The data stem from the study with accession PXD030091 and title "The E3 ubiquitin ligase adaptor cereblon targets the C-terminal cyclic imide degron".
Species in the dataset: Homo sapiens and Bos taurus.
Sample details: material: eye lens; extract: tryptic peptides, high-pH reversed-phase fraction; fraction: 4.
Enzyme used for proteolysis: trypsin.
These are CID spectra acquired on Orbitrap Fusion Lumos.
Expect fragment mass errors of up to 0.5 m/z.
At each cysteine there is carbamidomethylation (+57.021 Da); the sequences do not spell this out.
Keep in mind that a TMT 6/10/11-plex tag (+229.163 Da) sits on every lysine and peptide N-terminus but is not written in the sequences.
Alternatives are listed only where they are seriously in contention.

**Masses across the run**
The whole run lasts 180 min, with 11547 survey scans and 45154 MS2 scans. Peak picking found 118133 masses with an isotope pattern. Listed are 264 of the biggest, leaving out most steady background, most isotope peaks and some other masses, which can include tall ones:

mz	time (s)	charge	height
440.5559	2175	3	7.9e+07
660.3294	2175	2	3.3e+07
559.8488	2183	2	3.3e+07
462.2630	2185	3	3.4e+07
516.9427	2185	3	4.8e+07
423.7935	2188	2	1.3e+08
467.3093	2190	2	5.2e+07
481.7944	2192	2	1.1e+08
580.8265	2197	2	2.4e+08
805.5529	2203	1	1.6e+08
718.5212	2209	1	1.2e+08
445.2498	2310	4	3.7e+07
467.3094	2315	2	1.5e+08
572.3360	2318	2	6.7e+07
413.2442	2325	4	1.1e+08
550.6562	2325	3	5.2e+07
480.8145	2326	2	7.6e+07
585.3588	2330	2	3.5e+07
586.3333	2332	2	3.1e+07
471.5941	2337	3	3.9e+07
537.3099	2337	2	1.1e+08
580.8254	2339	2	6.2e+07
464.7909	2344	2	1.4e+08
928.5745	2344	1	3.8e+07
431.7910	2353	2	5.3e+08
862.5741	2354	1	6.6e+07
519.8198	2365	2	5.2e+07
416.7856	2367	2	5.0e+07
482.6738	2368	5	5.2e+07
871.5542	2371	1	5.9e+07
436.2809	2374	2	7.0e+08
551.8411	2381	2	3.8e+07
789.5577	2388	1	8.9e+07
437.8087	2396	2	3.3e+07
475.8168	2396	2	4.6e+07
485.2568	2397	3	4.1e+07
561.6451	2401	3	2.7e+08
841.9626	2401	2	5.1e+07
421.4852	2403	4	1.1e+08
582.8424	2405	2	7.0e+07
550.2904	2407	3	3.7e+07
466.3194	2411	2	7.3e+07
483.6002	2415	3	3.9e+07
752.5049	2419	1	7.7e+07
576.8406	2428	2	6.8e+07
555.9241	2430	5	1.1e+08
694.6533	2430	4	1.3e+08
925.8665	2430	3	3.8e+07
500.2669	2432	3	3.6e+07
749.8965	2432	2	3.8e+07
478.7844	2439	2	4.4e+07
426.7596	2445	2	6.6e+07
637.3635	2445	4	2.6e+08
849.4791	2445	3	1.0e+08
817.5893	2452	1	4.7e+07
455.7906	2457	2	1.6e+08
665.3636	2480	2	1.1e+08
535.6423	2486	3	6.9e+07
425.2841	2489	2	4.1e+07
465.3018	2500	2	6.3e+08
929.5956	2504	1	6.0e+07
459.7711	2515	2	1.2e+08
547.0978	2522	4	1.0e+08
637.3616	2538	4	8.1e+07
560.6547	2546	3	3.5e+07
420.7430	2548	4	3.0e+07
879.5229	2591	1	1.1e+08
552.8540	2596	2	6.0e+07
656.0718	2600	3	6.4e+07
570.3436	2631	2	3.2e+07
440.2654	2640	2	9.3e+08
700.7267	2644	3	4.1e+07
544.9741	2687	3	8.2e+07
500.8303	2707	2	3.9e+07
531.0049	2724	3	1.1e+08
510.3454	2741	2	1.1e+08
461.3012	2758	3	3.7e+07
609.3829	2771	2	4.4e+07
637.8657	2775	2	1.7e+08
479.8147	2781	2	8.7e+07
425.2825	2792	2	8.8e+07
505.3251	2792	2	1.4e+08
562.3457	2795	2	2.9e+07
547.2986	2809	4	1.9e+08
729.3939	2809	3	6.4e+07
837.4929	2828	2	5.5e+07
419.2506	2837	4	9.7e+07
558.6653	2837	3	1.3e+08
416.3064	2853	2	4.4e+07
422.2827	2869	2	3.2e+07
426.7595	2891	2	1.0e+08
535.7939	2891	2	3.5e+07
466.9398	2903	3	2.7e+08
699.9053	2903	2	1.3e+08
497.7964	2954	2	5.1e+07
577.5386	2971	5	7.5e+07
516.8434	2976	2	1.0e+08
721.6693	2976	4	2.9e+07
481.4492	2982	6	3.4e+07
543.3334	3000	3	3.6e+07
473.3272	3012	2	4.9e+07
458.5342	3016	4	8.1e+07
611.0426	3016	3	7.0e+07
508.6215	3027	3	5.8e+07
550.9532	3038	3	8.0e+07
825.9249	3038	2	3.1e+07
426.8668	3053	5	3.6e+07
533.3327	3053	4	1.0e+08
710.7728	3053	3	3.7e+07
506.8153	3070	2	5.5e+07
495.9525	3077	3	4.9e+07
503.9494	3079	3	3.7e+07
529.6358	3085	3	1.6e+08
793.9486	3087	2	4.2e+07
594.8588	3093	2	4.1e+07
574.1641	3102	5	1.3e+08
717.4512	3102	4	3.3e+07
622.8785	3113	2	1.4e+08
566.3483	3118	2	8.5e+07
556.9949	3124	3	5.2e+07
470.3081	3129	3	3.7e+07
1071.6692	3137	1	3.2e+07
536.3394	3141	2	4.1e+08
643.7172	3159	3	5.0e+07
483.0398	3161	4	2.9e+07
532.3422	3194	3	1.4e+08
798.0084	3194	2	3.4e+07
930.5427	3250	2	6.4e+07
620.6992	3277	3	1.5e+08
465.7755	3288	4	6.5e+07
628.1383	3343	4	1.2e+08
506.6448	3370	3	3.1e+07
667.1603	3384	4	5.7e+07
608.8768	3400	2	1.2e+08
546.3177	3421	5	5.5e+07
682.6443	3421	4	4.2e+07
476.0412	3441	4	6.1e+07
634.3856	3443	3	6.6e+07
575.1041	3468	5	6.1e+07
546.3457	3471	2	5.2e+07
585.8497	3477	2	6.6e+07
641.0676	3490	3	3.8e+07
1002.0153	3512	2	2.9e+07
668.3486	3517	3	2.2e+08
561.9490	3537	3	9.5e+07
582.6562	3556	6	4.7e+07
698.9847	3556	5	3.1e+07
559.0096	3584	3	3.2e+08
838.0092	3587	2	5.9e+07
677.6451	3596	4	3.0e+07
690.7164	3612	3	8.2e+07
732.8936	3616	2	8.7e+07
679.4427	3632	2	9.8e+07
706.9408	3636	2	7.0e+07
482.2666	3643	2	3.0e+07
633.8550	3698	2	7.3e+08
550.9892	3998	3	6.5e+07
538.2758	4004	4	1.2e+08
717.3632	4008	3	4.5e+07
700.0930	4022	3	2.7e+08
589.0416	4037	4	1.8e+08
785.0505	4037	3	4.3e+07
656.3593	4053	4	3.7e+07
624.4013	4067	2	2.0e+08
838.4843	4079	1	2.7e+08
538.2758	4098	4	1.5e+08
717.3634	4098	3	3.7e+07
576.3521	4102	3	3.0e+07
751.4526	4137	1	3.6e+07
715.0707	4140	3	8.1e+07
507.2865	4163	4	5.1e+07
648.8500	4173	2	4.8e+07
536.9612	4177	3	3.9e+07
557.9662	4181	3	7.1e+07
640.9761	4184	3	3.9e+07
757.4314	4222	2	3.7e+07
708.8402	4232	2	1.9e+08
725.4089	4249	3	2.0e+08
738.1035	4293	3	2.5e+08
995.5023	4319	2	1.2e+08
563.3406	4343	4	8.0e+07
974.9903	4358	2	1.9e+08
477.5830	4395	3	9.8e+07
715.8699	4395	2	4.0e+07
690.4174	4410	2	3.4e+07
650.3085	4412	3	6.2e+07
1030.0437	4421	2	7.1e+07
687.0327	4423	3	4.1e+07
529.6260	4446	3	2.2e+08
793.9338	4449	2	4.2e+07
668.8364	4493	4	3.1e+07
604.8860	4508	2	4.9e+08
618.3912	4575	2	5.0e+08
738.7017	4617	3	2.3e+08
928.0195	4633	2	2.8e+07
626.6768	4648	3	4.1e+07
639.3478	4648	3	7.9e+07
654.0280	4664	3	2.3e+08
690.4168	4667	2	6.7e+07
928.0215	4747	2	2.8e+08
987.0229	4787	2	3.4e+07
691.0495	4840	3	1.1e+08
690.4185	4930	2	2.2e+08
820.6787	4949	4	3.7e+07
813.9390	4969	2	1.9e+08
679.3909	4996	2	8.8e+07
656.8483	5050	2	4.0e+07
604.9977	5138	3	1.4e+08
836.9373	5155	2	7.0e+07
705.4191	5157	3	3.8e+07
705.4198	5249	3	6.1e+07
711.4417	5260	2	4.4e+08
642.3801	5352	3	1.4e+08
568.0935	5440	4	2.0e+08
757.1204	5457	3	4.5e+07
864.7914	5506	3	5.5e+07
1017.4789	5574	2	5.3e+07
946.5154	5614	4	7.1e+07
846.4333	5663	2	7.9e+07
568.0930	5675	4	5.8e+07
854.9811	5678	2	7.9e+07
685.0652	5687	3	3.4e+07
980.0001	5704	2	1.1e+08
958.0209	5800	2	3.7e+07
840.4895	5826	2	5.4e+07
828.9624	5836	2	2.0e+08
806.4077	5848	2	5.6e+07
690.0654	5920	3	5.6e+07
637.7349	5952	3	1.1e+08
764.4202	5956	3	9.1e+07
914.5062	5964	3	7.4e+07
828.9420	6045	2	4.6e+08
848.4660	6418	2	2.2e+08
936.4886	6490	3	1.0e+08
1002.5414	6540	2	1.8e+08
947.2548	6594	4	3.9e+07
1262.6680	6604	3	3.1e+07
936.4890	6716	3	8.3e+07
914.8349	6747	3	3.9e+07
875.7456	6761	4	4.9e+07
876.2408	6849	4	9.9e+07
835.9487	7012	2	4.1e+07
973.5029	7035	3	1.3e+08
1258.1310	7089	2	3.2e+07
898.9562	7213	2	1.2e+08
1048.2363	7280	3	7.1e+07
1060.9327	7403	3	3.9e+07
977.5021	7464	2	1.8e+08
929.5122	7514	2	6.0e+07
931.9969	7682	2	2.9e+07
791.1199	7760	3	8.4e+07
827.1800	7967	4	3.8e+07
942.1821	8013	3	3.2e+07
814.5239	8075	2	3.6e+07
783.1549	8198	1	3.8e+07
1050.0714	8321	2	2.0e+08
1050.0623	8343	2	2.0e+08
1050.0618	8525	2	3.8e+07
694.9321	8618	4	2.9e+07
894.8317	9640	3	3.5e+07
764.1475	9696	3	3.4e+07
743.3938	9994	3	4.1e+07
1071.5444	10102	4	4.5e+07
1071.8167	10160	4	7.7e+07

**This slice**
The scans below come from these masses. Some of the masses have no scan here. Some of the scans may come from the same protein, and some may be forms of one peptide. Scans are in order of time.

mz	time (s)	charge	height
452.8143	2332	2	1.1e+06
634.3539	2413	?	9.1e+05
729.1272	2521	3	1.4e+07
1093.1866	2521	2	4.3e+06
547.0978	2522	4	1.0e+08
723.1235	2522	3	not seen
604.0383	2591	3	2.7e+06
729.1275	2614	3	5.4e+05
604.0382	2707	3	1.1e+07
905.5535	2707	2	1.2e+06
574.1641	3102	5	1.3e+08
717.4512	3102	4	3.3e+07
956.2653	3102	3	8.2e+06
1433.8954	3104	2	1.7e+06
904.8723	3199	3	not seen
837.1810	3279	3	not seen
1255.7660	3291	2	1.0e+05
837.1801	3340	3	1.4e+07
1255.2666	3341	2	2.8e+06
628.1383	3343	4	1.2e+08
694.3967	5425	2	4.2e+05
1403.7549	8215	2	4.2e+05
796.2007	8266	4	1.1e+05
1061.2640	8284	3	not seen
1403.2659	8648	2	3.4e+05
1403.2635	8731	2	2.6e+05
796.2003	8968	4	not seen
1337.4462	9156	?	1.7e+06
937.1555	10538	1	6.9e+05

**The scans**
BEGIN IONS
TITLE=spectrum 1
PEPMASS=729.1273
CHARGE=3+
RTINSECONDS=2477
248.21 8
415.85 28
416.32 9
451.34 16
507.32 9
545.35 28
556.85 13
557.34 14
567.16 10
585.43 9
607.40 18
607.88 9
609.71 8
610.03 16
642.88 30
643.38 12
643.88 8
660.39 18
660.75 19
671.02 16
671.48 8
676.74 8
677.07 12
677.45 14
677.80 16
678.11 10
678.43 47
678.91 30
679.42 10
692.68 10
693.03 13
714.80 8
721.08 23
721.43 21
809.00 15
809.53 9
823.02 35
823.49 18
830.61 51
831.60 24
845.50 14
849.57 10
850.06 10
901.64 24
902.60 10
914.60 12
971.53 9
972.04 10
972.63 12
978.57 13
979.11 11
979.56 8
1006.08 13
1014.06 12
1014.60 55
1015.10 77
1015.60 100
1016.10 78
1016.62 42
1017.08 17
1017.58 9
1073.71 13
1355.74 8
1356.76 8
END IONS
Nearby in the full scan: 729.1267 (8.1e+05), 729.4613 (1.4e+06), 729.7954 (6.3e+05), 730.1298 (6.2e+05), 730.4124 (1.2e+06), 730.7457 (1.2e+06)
Likeliest peptide: EEKPAVTAAPKK (prob. 0.99)
From: Alpha-crystallin B chain (CRYAB, P02510)
Peak assignments: 830.61 is y3; 901.64 is y4; 451.34 is y4++; 972.63 is y5; 1073.71 is y6; 671.02 is y9++; 850.06 is y10++; 610.03 is y11+++; 845.50 is b3; 507.32 is b5++; 557.34 is b6++; 607.40 is b7++; 642.88 is b8++; 1355.74 is b9; 678.43 is b9++; 831.60 is y3 iso1; 902.60 is y4 iso1; 1356.76 is b9 iso1

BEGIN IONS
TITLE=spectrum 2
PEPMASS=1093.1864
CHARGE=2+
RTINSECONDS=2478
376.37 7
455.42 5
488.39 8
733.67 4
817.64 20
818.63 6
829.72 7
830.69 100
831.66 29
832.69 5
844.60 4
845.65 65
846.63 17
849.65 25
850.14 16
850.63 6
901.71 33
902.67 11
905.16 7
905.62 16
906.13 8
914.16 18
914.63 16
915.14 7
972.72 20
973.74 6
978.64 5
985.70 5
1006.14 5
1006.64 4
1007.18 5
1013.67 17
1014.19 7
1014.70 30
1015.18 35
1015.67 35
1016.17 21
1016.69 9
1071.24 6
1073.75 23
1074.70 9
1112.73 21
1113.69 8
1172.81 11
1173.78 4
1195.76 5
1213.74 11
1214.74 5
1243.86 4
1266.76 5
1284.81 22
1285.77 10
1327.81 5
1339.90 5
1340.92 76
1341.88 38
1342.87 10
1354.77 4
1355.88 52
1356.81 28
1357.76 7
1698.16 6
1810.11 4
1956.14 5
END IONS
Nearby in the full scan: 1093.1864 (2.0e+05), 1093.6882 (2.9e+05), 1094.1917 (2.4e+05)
The same neutral mass as scan 1, at another charge and at about the same time. Shared peaks include that scan's b3, b9, y3, y4, y5, y6 and y10++.
Likeliest peptide: EEKPAVTAAPKK (prob. 0.99)
From: Alpha-crystallin B chain (CRYAB, P02510)
Peak assignments: 376.37 is y1; 733.67 is y2; 830.69 is y3; 901.71 is y4; 972.72 is y5; 1073.75 is y6; 1172.81 is y7; 1243.86 is y8; 1340.92 is y9; 1698.16 is y10; 849.65 is y10++; 914.16 is y11++; 488.39 is b2; 845.65 is b3; 1013.67 is b5; 1112.73 is b6; 1213.74 is b7; 1284.81 is b8; 1355.88 is b9; 1810.11 is b11; 905.16 is y11-H2O++; 1195.76 is b7-H2O; 1266.76 is b8-H2O; 817.64 is a3; 914.63 is a4; 985.70 is a5; 1327.81 is a9; 831.66 is y3 iso1; 846.63 is b3 iso1; 902.67 is y4 iso1; 973.74 is y5 iso1; 1074.70 is y6 iso1; 1113.69 is b6 iso1; 1173.78 is y7 iso1; 1214.74 is b7 iso1; 1285.77 is b8 iso1; 1341.88 is y9 iso1; 1356.81 is b9 iso1

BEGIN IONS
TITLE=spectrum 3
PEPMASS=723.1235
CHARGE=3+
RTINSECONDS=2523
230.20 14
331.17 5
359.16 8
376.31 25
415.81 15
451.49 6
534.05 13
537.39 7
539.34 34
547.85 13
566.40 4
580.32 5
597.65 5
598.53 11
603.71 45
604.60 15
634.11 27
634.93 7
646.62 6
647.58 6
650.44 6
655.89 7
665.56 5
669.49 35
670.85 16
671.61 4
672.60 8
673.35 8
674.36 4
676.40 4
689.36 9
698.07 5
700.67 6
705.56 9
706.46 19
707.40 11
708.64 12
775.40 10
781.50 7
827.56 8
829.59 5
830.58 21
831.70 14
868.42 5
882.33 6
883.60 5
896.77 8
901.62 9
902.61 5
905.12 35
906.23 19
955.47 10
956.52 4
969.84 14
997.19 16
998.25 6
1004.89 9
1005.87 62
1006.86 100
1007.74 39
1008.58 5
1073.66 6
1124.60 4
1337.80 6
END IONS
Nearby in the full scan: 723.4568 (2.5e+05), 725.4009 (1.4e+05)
Against scan 2, this peptide measures about 18.01 Da lighter. Recurring here: that scan's y1, y3, y4 and y6. Shifted by that mass, divided by the ion's charge: that scan's b3 to 827.56, b9 to 1337.80, y11++ to 905.12.
Likeliest peptide: EE(-h2o)KPAVTAAPKK (prob. 0.85)
From: Alpha-crystallin B chain (CRYAB, P02510)
Peak assignments: 376.31 is y1; 830.58 is y3; 901.62 is y4; 451.49 is y4++; 1073.66 is y6; 537.39 is y6++; 670.85 is y9++; 905.12 is y11++; 603.71 is y11+++; 359.16 is b1; 827.56 is b3; 547.85 is b6++; 598.53 is b7++; 634.11 is b8++; 1337.80 is b9; 669.49 is b9++; 896.77 is b11++; 883.60 is y4-H2O; 331.17 is a1; 831.70 is y3 iso1; 902.61 is y4 iso1

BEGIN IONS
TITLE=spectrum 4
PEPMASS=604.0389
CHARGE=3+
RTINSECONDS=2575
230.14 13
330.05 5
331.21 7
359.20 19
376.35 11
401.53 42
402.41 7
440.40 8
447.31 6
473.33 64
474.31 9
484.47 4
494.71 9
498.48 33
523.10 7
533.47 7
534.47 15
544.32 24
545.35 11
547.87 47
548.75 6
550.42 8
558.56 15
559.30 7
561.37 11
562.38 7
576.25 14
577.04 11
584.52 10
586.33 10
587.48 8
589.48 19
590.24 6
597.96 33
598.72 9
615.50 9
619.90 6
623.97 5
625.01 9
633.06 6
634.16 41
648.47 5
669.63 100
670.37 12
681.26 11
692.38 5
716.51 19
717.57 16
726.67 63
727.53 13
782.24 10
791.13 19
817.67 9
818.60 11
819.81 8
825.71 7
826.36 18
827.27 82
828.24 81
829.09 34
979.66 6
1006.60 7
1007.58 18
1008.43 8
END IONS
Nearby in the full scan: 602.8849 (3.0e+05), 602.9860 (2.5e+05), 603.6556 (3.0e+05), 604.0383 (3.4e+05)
Relative to scan 3, this peptide measures about 357.25 Da lighter. Shared peaks include that scan's b6++, b8++, b9++ and y1. Shifted by that mass, divided by the ion's charge: that scan's y3 to 473.33 (y2 here), y4 to 544.32 (y3 here), y6 to 716.51 (y5 here), y11++ to 726.67 (y10++ here).
Likeliest peptide: EE(-h2o)KPAVTAAPK (prob. 0.80) / E(-h2o)EKPAVTAAPK (prob. 0.05)
From: Alpha-crystallin B chain (CRYAB, P02510)
Peak assignments (first sequence): 376.35 is y1; 473.33 is y2; 544.32 is y3; 615.50 is y4; 716.51 is y5; 726.67 is y10++; 498.48 is b5++; 547.87 is b6++; 634.16 is b8++; 669.63 is b9++; 589.48 is b7-H2O++; 625.01 is b8-H2O++; 331.21 is a1; 597.96 is p-H2O+++; 474.31 is y2 iso1; 545.35 is y3 iso1

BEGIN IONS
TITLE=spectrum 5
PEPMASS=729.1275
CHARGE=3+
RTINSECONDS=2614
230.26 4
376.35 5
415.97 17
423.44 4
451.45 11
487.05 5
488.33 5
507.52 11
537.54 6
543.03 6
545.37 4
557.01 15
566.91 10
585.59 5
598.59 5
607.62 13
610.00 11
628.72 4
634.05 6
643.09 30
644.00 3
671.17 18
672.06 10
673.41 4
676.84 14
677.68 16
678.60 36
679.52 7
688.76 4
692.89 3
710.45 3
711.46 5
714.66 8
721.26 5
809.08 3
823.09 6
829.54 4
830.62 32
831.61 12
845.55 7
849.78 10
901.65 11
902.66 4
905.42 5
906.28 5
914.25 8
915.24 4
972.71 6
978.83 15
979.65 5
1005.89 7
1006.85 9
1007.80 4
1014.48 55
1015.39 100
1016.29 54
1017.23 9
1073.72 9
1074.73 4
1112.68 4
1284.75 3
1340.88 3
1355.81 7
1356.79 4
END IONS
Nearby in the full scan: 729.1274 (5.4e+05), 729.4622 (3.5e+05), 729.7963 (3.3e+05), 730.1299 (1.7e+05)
The same precursor as scan 1, but 2 min later. Recurring here: that scan's y3, y4, y4++, y5, y6, y9++, y10++ and y11+++.
Likeliest peptide: EEKPAVTAAPKK (prob. 0.99)
From: Alpha-crystallin B chain (CRYAB, P02510)
Peak assignments: 376.35 is y1; 830.62 is y3; 415.97 is y3++; 901.65 is y4; 451.45 is y4++; 972.71 is y5; 487.05 is y5++; 1073.72 is y6; 537.54 is y6++; 1340.88 is y9; 671.17 is y9++; 849.78 is y10++; 566.91 is y10+++; 914.25 is y11++; 610.00 is y11+++; 488.33 is b2; 845.55 is b3; 423.44 is b3++; 507.52 is b5++; 1112.68 is b6; 557.01 is b6++; 607.62 is b7++; 1284.75 is b8; 643.09 is b8++; 1355.81 is b9; 678.60 is b9++; 831.61 is y3 iso1; 902.66 is y4 iso1; 1074.73 is y6 iso1; 1356.79 is b9 iso1

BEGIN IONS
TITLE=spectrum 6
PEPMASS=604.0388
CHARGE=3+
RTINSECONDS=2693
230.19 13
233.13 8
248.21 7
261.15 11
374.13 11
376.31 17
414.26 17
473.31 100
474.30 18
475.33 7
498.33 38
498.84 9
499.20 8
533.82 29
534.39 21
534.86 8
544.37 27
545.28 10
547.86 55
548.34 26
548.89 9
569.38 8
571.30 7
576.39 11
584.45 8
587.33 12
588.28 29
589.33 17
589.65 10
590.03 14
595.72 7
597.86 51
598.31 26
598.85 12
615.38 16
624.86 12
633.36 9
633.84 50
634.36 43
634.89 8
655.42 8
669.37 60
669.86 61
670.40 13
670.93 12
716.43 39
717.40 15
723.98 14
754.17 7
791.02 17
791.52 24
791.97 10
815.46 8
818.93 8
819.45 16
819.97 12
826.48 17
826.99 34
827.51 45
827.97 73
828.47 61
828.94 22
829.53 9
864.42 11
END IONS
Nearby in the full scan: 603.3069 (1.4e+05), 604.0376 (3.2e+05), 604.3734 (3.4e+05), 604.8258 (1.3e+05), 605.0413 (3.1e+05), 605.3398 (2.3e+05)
Likeliest peptide: EE(-h2o)KPAVTAAPK (prob. 0.45) / E(-h2o)EKPAVTAAPK (prob. 0.45)
From: Alpha-crystallin B chain (CRYAB, P02510)
Peak assignments (first sequence): 376.31 is y1; 473.31 is y2; 544.37 is y3; 615.38 is y4; 716.43 is y5; 815.46 is y6; 827.51 is b3; 414.26 is b3++; 498.33 is b5++; 547.86 is b6++; 633.84 is b8++; 669.86 is b9++; 474.30 is y2 iso1; 545.28 is y3 iso1; 717.40 is y5 iso1

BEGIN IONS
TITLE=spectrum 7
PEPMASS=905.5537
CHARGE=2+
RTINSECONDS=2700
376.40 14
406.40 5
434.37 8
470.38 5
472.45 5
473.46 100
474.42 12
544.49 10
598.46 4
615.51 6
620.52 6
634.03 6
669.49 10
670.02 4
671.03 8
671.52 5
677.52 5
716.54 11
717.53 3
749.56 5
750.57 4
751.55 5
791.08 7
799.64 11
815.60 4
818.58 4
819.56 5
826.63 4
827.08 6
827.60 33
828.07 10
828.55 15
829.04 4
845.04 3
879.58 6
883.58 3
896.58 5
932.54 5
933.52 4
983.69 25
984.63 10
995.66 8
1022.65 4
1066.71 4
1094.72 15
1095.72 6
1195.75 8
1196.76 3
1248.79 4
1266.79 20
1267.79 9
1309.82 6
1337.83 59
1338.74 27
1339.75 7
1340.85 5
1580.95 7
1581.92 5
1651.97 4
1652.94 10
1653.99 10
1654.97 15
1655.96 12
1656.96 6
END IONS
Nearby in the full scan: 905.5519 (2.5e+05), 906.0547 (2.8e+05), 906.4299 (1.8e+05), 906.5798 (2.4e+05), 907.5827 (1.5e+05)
Likeliest peptide: EE(-h2o)KPAVTAAPK (prob. 0.45) / E(-h2o)EKPAVTAAPK (prob. 0.45)
From: Alpha-crystallin B chain (CRYAB, P02510)
Peak assignments (first sequence): 376.40 is y1; 473.46 is y2; 544.49 is y3; 615.51 is y4; 716.54 is y5; 815.60 is y6; 983.69 is y8; 671.03 is y9++; 470.38 is b2; 827.60 is b3; 995.66 is b5; 1094.72 is b6; 1195.75 is b7; 1266.79 is b8; 1337.83 is b9; 669.49 is b9++; 1248.79 is b8-H2O; 799.64 is a3; 1066.71 is a6; 1309.82 is a9; 474.42 is y2 iso1; 717.53 is y5 iso1; 984.63 is y8 iso1; 1095.72 is b6 iso1; 1196.76 is b7 iso1; 1267.79 is b8 iso1; 1338.74 is b9 iso1

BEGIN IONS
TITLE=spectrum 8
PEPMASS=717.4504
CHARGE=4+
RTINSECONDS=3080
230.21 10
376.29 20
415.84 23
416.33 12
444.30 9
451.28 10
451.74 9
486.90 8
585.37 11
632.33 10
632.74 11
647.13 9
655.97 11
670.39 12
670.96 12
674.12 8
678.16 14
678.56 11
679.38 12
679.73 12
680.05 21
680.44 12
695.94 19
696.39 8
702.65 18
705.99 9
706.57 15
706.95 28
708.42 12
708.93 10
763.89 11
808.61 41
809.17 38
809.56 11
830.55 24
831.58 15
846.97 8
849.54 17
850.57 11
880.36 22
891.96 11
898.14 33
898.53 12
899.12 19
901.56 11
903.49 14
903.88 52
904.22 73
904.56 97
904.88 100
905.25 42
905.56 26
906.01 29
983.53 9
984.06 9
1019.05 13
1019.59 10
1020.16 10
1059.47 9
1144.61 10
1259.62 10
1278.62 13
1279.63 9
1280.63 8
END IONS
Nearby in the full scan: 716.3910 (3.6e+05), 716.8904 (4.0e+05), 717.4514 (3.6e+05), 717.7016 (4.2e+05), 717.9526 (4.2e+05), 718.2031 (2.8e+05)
Compared with scan 5, the neutral mass is about 681.41 Da heavier. The peaks in common include that scan's y1, y3, y3++, y4, y4++, y5++, y9++ and y10++. Shifted by that mass, divided by the ion's charge: scan 5's b3++ to 763.89 (b9++ here), b8++ to 983.53 (b14++ here), b9++ to 1019.05 (b15++ here).
Likeliest peptide: TIPITREEKPAVTAAPKK (prob. 0.90)
From: Alpha-crystallin B chain (CRYAB, P02510)
Peak assignments: 376.29 is y1; 830.55 is y3; 415.84 is y3++; 901.56 is y4; 451.28 is y4++; 486.90 is y5++; 670.96 is y9++; 849.54 is y10++; 808.61 is y16+++; 444.30 is b2; 585.37 is b8++; 763.89 is b9++; 983.53 is b14++; 1019.05 is b15++; 680.05 is b15+++; 416.33 is a2; 831.58 is y3 iso1

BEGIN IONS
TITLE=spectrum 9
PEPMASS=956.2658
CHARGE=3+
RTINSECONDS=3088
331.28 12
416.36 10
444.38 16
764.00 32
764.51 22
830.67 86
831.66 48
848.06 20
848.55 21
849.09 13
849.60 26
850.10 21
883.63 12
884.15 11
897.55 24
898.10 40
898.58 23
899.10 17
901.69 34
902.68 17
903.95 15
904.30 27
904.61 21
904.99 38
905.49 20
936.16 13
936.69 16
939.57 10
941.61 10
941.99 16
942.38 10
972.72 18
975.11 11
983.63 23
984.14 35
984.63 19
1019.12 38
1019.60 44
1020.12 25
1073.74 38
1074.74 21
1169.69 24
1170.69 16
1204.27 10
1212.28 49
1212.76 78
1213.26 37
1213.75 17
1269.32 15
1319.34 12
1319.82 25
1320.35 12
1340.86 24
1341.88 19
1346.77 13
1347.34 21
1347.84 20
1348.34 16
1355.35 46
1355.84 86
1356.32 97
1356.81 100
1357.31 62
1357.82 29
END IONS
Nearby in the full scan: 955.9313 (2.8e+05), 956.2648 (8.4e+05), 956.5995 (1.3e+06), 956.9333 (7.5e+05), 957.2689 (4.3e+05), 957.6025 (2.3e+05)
The same neutral mass as scan 8, in a different charge state and at about the same time. Recurring here: scan 8's b2, b9++, b14++, y3, y4 and y10++.
Likeliest peptide: TIPITREEKPAVTAAPKK (prob. 0.99)
From: Alpha-crystallin B chain (CRYAB, P02510)
Peak assignments: 830.67 is y3; 901.69 is y4; 972.72 is y5; 1073.74 is y6; 1340.86 is y9; 849.60 is y10++; 1212.28 is y16++; 331.28 is b1; 444.38 is b2; 1169.69 is b8; 764.00 is b9++; 848.06 is b11++; 897.55 is b12++; 983.63 is b14++; 1019.60 is b15++; 416.36 is a2; 883.63 is y4-H2O or a6; 831.66 is y3 iso1; 902.68 is y4 iso1; 1074.74 is y6 iso1; 1170.69 is b8 iso1; 1341.88 is y9 iso1

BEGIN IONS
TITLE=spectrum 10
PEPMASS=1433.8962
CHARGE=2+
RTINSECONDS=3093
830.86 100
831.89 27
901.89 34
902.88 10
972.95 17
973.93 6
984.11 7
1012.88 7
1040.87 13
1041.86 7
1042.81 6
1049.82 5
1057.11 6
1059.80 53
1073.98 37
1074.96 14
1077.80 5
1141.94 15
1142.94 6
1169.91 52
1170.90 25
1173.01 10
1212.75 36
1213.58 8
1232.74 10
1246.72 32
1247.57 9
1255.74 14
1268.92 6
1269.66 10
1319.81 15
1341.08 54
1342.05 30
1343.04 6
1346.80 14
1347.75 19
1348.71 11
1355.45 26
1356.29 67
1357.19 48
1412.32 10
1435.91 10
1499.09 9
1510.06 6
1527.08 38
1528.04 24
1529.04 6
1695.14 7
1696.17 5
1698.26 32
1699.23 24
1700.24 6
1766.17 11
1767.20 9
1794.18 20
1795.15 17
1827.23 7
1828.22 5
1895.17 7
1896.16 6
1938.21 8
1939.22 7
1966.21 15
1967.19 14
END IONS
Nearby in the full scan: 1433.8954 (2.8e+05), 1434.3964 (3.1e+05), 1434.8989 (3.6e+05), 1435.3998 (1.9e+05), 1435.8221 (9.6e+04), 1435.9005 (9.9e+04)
The same neutral mass as scan 9, in a different charge state and at about the same time. The peaks in common include scan 9's b8, y3, y4, y5, y6, y9 and y16++.
Likeliest peptide: TIPITREEKPAVTAAPKK (prob. 0.99)
From: Alpha-crystallin B chain (CRYAB, P02510)
Peak assignments: 830.86 is y3; 901.89 is y4; 972.95 is y5; 1073.98 is y6; 1173.01 is y7; 1341.08 is y9; 1698.26 is y10; 1827.23 is y11; 1212.75 is y16++; 1268.92 is y17++; 1040.87 is b7; 1169.91 is b8; 1527.08 is b9; 1695.14 is b11; 1794.18 is b12; 1895.17 is b13; 1966.21 is b14; 1246.72 is b17++; 1510.06 is b9-NH3; 1012.88 is a7; 1141.94 is a8; 1499.09 is a9; 831.89 is y3 iso1; 902.88 is y4 iso1; 973.93 is y5 iso1; 1041.86 is b7 iso1; 1074.96 is y6 iso1; 1170.90 is b8 iso1; 1342.05 is y9 iso1; 1528.04 is b9 iso1; 1696.17 is b11 iso1; 1699.23 is y10 iso1; 1795.15 is b12 iso1; 1828.22 is y11 iso1; 1896.16 is b13 iso1; 1967.19 is b14 iso1

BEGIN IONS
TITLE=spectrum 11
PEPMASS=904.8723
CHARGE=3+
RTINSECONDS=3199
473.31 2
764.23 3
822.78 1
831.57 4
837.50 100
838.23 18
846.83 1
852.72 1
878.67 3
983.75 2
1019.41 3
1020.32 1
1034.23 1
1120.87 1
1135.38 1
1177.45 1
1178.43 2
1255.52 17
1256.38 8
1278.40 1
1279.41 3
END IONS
Likeliest peptide: TIPIT(hexnac)REEKPAVTAAPK (prob. 0.15) / TIPITREEKPAVT(hexnac)AAPK (prob. 0.10) / T(hexnac)IPITREEKPAVTAAPK (prob. 0.05)
From: Alpha-crystallin B chain (CRYAB, P02510), if the peptide is right
Peak assignments (first sequence): 473.31 is y2

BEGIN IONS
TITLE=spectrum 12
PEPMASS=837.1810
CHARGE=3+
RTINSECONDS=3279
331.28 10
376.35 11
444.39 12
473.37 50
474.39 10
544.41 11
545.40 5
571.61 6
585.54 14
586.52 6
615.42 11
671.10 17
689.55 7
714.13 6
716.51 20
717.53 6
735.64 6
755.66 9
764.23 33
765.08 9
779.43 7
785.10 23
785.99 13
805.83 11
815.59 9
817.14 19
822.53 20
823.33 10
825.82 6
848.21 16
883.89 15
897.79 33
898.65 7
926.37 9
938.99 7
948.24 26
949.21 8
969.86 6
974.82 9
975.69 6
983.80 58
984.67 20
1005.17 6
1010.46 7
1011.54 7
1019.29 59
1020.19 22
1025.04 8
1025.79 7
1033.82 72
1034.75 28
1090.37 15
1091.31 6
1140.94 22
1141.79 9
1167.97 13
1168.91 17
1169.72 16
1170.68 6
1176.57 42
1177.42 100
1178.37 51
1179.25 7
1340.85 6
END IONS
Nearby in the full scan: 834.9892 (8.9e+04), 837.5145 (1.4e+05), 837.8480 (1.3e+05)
Compared with scan 8, the neutral mass is about 357.25 Da lighter. Shared peaks include scan 8's b2, b8++, b9++, b15++ and y1. Shifted by that mass, divided by the ion's charge: scan 8's y3 to 473.37 (y2 here), y4 to 544.41 (y3 here), y10++ to 671.10 (y9++ here), y16+++ to 689.55 (y15+++ here).
Likeliest peptide: TIPITREEKPAVTAAPK (prob. 0.99)
From: Alpha-crystallin B chain (CRYAB, P02510)
Peak assignments: 376.35 is y1; 473.37 is y2; 544.41 is y3; 615.42 is y4; 716.51 is y5; 815.59 is y6; 1340.85 is y9; 671.10 is y9++; 735.64 is y10++; 1033.82 is y15++; 689.55 is y15+++; 1090.37 is y16++; 331.28 is b1; 444.39 is b2; 585.54 is b8++; 764.23 is b9++; 848.21 is b11++; 897.79 is b12++; 948.24 is b13++; 1019.29 is b15++; 974.82 is b14-H2O++; 755.66 is b5 or b9-NH3++; 983.80 is b14++ or y8; 474.39 is y2 iso1; 717.53 is y5 iso1

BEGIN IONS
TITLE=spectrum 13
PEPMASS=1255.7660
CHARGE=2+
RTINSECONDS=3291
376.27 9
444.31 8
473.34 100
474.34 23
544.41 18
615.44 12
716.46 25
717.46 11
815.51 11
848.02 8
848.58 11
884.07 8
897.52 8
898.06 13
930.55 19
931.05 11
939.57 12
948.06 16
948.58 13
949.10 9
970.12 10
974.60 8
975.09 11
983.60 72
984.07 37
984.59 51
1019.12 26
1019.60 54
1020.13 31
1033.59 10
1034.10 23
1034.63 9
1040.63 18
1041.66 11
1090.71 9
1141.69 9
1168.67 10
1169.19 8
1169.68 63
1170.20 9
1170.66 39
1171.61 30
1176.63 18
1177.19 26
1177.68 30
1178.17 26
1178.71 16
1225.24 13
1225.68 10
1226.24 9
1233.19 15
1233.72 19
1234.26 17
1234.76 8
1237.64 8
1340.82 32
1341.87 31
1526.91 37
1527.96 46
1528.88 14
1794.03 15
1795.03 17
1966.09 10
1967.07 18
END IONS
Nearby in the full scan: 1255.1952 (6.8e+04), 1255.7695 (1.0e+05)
Likeliest peptide: TIPITREEKPAVTAAPK at M+1 (prob. 0.70)
From: Alpha-crystallin B chain (CRYAB, P02510), if the peptide is right
Peak assignments: 376.27 is y1; 473.34 is y2; 544.41 is y3; 615.44 is y4; 716.46 is y5; 815.51 is y6; 983.60 is y8; 1340.82 is y9; 1034.10 is y15++; 444.31 is b2; 1040.63 is b7; 1169.68 is b8; 1526.91 is b9; 848.02 is b11++; 1794.03 is b12; 897.52 is b12++; 948.06 is b13++; 1966.09 is b14; 984.07 is b14++; 1019.60 is b15++; 974.60 is b14-H2O++; 1141.69 is a8; 474.34 is y2 iso1; 717.46 is y5 iso1; 1041.66 is b7 iso1; 1341.87 is y9 iso1; 1795.03 is b12 iso1

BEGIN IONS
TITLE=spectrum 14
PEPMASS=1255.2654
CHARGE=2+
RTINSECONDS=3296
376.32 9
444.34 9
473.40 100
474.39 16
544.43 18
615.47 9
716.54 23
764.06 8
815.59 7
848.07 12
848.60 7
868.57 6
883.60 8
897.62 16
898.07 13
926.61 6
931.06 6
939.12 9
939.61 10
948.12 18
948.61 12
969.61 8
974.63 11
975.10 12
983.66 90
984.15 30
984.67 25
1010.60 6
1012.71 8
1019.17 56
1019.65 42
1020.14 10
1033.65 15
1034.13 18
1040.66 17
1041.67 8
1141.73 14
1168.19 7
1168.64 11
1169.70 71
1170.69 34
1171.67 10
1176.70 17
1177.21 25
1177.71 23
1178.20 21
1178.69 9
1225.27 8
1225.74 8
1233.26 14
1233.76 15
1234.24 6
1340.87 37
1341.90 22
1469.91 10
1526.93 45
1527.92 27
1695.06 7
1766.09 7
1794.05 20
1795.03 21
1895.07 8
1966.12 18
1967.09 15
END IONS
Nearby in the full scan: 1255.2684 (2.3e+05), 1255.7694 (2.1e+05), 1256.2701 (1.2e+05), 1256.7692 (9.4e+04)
The same neutral mass as scan 12, in a different charge state and at about the same time. Recurring here: that scan's y1, y2, y3, y4, y5, y6, y9 and y15++.
Likeliest peptide: TIPITREEKPAVTAAPK (prob. 0.99)
From: Alpha-crystallin B chain (CRYAB, P02510)
Peak assignments: 376.32 is y1; 473.40 is y2; 544.43 is y3; 615.47 is y4; 716.54 is y5; 815.59 is y6; 983.66 is y8; 1340.87 is y9; 1469.91 is y10; 1033.65 is y15++; 444.34 is b2; 1040.66 is b7; 1169.70 is b8; 1526.93 is b9; 764.06 is b9++; 1695.06 is b11; 848.07 is b11++; 1794.05 is b12; 897.62 is b12++; 1895.07 is b13; 948.12 is b13++; 1966.12 is b14; 1019.17 is b15++; 868.57 is y7-H2O; 883.60 is a6; 1012.71 is a7; 1141.73 is a8; 1766.09 is a12; 474.39 is y2 iso1; 1041.67 is b7 iso1; 1170.69 is b8 iso1; 1341.90 is y9 iso1; 1527.92 is b9 iso1; 1795.03 is b12 iso1; 1967.09 is b14 iso1

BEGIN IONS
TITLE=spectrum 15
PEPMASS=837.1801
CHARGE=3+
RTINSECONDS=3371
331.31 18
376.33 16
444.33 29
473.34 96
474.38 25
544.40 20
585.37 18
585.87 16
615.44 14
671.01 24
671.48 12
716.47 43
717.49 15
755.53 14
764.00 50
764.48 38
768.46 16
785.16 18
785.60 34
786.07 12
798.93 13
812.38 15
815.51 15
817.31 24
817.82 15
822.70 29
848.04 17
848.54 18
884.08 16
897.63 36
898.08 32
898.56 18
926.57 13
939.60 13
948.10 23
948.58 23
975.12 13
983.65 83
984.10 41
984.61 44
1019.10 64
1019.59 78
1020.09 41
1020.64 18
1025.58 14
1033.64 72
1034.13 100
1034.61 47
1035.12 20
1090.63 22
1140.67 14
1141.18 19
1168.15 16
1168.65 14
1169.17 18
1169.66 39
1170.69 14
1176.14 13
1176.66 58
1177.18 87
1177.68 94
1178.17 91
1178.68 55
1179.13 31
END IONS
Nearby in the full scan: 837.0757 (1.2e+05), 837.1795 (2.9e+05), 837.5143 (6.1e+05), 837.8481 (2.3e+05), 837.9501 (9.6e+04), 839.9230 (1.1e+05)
Same neutral mass as scan 14, in a different charge state. Shared peaks include scan 14's b15++, y1, y2, y3, y4, y5, y6 and y15++.
Likeliest peptide: TIPITREEKPAVTAAPK (prob. 0.99)
From: Alpha-crystallin B chain (CRYAB, P02510)
Peak assignments: 376.33 is y1; 473.34 is y2; 544.40 is y3; 615.44 is y4; 716.47 is y5; 815.51 is y6; 671.01 is y9++; 1033.64 is y15++; 331.31 is b1; 444.33 is b2; 755.53 is b5; 1169.66 is b8; 585.37 is b8++; 764.00 is b9++; 812.38 is b10++; 848.04 is b11++; 897.63 is b12++; 948.10 is b13++; 1019.59 is b15++; 983.65 is y8 or b14++; 474.38 is y2 iso1; 717.49 is y5 iso1; 1170.69 is b8 iso1

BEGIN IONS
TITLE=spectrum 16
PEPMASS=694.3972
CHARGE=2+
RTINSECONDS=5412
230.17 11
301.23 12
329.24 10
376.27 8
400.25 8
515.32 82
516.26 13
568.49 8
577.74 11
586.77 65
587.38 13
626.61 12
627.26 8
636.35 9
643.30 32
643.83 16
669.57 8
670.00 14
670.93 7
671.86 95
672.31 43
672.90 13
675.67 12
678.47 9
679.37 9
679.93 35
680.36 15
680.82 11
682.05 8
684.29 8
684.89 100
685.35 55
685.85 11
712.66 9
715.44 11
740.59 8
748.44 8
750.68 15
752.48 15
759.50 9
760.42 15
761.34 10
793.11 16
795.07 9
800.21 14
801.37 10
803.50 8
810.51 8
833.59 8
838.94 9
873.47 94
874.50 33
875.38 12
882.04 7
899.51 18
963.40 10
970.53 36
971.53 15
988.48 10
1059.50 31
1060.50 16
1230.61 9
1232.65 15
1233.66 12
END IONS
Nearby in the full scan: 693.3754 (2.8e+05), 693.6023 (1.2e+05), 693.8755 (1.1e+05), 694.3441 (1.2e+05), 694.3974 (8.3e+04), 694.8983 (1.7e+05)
Likeliest peptide: VADISLAAWGR (prob. 0.99)
From: Adenosylhomocysteinase (AHCY, Q3MHL4)
Peak assignments: 760.42 is y7; 873.47 is y8; 988.48 is y9; 1059.50 is y10; 329.24 is b1; 400.25 is b2; 515.32 is b3; 715.44 is b5; 899.51 is b7; 970.53 is b8; 810.51 is b6-H2O; 301.23 is a1; 685.35 is p-H2O++; 516.26 is b3 iso1; 874.50 is y8 iso1; 971.53 is b8 iso1; 1060.50 is y10 iso1

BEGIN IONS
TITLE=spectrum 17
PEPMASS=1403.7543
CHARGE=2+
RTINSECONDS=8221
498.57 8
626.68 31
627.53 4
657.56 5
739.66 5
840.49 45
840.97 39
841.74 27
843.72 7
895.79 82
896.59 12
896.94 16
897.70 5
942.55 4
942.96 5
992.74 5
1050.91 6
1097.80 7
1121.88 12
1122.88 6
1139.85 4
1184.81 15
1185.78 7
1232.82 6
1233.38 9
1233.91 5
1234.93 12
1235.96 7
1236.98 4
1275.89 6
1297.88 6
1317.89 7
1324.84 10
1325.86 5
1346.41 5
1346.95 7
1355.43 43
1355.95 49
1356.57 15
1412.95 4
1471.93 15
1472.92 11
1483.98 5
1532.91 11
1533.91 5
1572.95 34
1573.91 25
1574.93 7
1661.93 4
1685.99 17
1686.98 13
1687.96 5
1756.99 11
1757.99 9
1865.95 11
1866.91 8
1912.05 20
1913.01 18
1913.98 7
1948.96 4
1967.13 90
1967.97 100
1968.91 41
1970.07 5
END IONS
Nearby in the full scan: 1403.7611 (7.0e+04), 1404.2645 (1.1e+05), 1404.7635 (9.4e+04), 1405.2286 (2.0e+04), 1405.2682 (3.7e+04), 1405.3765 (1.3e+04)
Likeliest peptide: IPADVDPLAITSSLSSDGVLTVN(-nh3)GPR (prob. 0.60)
From: Alpha-crystallin B chain (CRYAB, P02510), if the peptide is right
Peak assignments: 739.66 is y7; 895.79 is y9; 1097.80 is y11; 1184.81 is y12; 1297.88 is y13; 1471.93 is y15; 1572.95 is y16; 1685.99 is y17; 843.72 is y17++; 1756.99 is y18; 1967.13 is y20; 1232.82 is y25++; 840.49 is b6; 1050.91 is b8; 1121.88 is b9; 1234.93 is b10; 1912.05 is b17; 992.74 is y10-H2O; 1139.85 is y23-H2O++; 1317.89 is b11-H2O; 626.68 is b4 or y6; 896.59 is y9 iso1; 1122.88 is b9 iso1; 1185.78 is y12 iso1; 1235.96 is b10 iso1; 1472.92 is y15 iso1; 1573.91 is y16 iso1; 1686.98 is y17 iso1; 1757.99 is y18 iso1; 1913.01 is b17 iso1; 1967.97 is y20 iso1

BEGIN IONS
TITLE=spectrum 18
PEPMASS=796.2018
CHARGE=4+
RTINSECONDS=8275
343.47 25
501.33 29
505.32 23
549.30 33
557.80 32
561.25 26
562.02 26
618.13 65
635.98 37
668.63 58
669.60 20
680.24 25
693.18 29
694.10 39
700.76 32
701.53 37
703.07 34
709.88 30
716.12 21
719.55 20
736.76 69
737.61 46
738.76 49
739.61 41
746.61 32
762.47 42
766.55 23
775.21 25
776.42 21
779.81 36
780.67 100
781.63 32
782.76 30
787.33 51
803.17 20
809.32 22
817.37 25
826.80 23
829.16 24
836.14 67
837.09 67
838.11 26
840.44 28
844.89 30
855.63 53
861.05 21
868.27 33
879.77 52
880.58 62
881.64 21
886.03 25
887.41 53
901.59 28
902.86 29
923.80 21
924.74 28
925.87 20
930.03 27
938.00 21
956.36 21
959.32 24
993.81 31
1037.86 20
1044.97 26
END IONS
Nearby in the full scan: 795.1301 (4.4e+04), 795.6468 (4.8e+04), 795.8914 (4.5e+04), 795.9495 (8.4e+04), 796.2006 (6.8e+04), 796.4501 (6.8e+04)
Likeliest peptide: IPADVDPLAITSSLSSDGVLTVN(deam)GPRK (prob. 0.80)
From: Alpha-crystallin B chain (CRYAB, P02510), if the peptide is right
Peak assignments: 501.33 is y7++; 780.67 is y13++; 880.58 is y15++; 840.44 is b6; 855.63 is b15++; 746.61 is b13-H2O++; 803.17 is b14-H2O++

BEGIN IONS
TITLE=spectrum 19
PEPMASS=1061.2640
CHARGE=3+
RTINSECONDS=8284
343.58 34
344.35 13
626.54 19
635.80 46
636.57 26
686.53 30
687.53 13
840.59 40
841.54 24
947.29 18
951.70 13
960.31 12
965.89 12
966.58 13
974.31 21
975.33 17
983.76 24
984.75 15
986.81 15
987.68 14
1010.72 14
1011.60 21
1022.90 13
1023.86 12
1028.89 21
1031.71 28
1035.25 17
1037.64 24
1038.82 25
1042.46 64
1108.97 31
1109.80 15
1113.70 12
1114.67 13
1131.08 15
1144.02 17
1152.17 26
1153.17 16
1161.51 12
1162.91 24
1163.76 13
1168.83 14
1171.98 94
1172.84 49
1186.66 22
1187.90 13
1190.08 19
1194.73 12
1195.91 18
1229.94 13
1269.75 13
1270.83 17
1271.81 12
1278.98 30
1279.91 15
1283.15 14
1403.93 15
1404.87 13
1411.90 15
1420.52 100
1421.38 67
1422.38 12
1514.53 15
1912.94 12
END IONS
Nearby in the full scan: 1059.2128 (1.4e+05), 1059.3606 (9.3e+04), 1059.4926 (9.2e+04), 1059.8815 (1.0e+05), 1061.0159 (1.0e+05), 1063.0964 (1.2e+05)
Likeliest peptide: IPADVDPLAITSSLSSDGVLTVN(deam)GPRK (prob. 0.35)
From: Alpha-crystallin B chain (CRYAB, P02510), if the peptide is right
Peak assignments: 686.53 is y4; 1114.67 is y8; 1270.83 is y10; 1171.98 is y21++; 1278.98 is y23++; 1420.52 is y26++; 343.58 is b1; 626.54 is b4; 840.59 is b6; 1403.93 is b26++; 983.76 is y7-H2O; 1195.91 is y9-H2O; 1162.91 is y21-H2O++; 687.53 is y4 iso1; 841.54 is b6 iso1; 984.75 is y7-H2O iso1; 1271.81 is y10 iso1

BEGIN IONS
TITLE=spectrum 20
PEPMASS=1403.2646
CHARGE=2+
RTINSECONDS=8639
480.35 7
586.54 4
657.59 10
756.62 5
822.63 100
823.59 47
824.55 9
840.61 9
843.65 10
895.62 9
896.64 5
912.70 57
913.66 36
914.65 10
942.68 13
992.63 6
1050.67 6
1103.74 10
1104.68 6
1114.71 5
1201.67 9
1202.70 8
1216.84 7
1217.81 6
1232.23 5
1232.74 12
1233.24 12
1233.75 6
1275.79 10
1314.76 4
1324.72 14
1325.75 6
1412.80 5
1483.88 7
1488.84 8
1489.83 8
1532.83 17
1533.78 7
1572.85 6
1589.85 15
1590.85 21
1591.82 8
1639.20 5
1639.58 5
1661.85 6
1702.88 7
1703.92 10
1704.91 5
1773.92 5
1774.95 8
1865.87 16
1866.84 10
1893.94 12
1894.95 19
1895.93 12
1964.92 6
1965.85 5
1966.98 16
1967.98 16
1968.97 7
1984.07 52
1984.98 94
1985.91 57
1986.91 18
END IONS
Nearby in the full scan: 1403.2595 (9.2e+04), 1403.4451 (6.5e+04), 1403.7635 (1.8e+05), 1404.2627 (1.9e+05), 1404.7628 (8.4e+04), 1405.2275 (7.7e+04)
Likeliest peptide: IPADVD(-h2o)PLAITSSLSSDGVLTVNGPR (prob. 0.20) / IPAD(-h2o)VDPLAITSSLSSDGVLTVNGPR (prob. 0.20)
From: Alpha-crystallin B chain (CRYAB, P02510), if the peptide is right
Peak assignments (first sequence): 756.62 is y7; 912.70 is y9; 1114.71 is y11; 1201.67 is y12; 1314.76 is y13; 1488.84 is y15; 1589.85 is y16; 1702.88 is y17; 1773.92 is y18; 1984.07 is y20; 992.63 is y20++; 1232.23 is y25++; 822.63 is b6; 1103.74 is b9; 1216.84 is b10; 1893.94 is b17; 895.62 is y9-NH3; 1572.85 is y16-NH3; 1966.98 is y20-NH3; 823.59 is b6 iso1; 896.64 is y9-NH3 iso1; 913.66 is y9 iso1; 1104.68 is b9 iso1; 1202.70 is y12 iso1; 1217.81 is b10 iso1; 1489.83 is y15 iso1; 1967.98 is y20-NH3 iso1

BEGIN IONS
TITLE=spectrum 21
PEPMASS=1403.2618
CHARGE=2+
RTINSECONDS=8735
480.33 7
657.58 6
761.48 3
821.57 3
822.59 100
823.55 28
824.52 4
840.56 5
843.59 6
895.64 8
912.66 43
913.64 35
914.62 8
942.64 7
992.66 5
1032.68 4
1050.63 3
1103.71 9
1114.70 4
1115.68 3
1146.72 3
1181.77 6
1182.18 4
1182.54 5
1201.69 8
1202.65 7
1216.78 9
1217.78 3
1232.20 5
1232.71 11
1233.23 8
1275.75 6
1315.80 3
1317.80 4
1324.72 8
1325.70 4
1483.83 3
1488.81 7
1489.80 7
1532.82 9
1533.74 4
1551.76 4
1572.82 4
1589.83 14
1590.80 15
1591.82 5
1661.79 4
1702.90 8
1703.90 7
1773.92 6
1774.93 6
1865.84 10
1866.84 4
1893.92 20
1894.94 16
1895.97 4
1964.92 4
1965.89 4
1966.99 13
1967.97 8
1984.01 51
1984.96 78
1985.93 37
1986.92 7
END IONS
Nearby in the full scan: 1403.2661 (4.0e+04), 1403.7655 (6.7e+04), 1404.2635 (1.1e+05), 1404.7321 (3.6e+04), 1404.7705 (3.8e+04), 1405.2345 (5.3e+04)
Likeliest peptide: IPADVD(-h2o)PLAITSSLSSDGVLTVNGPR (prob. 0.20) / IPAD(-h2o)VDPLAITSSLSSDGVLTVNGPR (prob. 0.20)
From: Alpha-crystallin B chain (CRYAB, P02510), if the peptide is right
Peak assignments (first sequence): 912.66 is y9; 1114.70 is y11; 1201.69 is y12; 1488.81 is y15; 1589.83 is y16; 1702.90 is y17; 1773.92 is y18; 1984.01 is y20; 992.66 is y20++; 1232.20 is y25++; 822.59 is b6; 1032.68 is b8; 1103.71 is b9; 1216.78 is b10; 1317.80 is b11; 1893.92 is b17; 895.64 is y9-NH3; 1572.82 is y16-NH3; 1966.99 is y20-NH3; 823.55 is b6 iso1; 1115.68 is y11 iso1; 1202.65 is y12 iso1; 1217.78 is b10 iso1; 1489.80 is y15 iso1; 1590.80 is y16 iso1; 1703.90 is y17 iso1; 1774.93 is y18 iso1; 1894.94 is b17 iso1; 1967.97 is y20-NH3 iso1

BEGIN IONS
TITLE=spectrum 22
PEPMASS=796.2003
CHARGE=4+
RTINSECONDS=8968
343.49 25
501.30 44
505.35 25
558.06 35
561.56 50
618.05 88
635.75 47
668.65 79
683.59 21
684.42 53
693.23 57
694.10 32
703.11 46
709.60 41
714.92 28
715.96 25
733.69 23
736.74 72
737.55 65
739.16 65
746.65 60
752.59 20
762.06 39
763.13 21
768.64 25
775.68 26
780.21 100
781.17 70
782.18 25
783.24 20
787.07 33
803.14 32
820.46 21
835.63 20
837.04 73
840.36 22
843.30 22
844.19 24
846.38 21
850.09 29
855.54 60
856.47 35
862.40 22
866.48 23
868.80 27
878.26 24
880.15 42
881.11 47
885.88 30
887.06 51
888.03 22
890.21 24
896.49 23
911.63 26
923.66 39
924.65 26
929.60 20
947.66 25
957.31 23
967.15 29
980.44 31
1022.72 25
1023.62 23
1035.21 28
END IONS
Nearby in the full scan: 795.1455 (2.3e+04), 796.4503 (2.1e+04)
Likeliest peptide: IPADVDPLAITSSLSSDGVLTVN(deam)GPRK (prob. 0.35)
From: Alpha-crystallin B chain (CRYAB, P02510), if the peptide is right
Peak assignments: 837.04 is y14++; 840.36 is b6; 855.54 is b15++; 746.65 is b13-H2O++; 803.14 is b14-H2O++; 890.21 is b16-H2O++; 947.66 is b17-H2O++ or y26+++

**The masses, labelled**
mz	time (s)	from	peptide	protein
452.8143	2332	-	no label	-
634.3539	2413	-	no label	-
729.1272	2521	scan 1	EEKPAVTAAPKK	CRYAB
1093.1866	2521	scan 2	EEKPAVTAAPKK	CRYAB
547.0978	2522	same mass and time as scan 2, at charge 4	EEKPAVTAAPKK	CRYAB
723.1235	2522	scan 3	EE(-h2o)KPAVTAAPKK	CRYAB
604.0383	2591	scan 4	EE(-h2o)KPAVTAAPK (site uncertain)	CRYAB
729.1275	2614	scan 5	EEKPAVTAAPKK	CRYAB
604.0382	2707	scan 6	EE(-h2o)KPAVTAAPK (site uncertain)	CRYAB
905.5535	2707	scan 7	EE(-h2o)KPAVTAAPK (site uncertain)	CRYAB
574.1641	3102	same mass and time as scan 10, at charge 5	TIPITREEKPAVTAAPKK	CRYAB
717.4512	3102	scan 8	TIPITREEKPAVTAAPKK	CRYAB
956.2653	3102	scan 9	TIPITREEKPAVTAAPKK	CRYAB
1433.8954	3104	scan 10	TIPITREEKPAVTAAPKK	CRYAB
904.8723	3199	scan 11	TIPIT(hexnac)REEKPAVTAAPK (only a guess)	CRYAB, if the peptide is right
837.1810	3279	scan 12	TIPITREEKPAVTAAPK	CRYAB
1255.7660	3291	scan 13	TIPITREEKPAVTAAPK at M+1 (uncertain)	CRYAB, if the peptide is right
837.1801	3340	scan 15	TIPITREEKPAVTAAPK	CRYAB
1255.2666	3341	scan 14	TIPITREEKPAVTAAPK	CRYAB
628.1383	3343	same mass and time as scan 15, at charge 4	TIPITREEKPAVTAAPK	CRYAB
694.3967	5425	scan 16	VADISLAAWGR	AHCY
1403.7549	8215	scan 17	IPADVDPLAITSSLSSDGVLTVN(-nh3)GPR (uncertain)	CRYAB, if the peptide is right
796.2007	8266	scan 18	IPADVDPLAITSSLSSDGVLTVN(deam)GPRK (uncertain)	CRYAB, if the peptide is right
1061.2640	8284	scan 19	IPADVDPLAITSSLSSDGVLTVN(deam)GPRK (only a guess)	CRYAB, if the peptide is right
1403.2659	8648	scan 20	IPADVD(-h2o)PLAITSSLSSDGVLTVNGPR (only a guess)	CRYAB, if the peptide is right
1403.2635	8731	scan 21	IPADVD(-h2o)PLAITSSLSSDGVLTVNGPR (only a guess)	CRYAB, if the peptide is right
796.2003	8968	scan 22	IPADVDPLAITSSLSSDGVLTVN(deam)GPRK (only a guess)	CRYAB, if the peptide is right
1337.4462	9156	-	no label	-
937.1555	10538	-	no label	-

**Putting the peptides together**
- Scans 1, 2, 3, 4, 5, 6, 7, 8, 9, 10, 12, 14 and 15: 4 peptides of Alpha-crystallin B chain (CRYAB, P02510). These scans cover residues 158-175 of its 175 residues. Scans 11, 13, 17, 18, 19, 20, 21 and 22 may belong here too.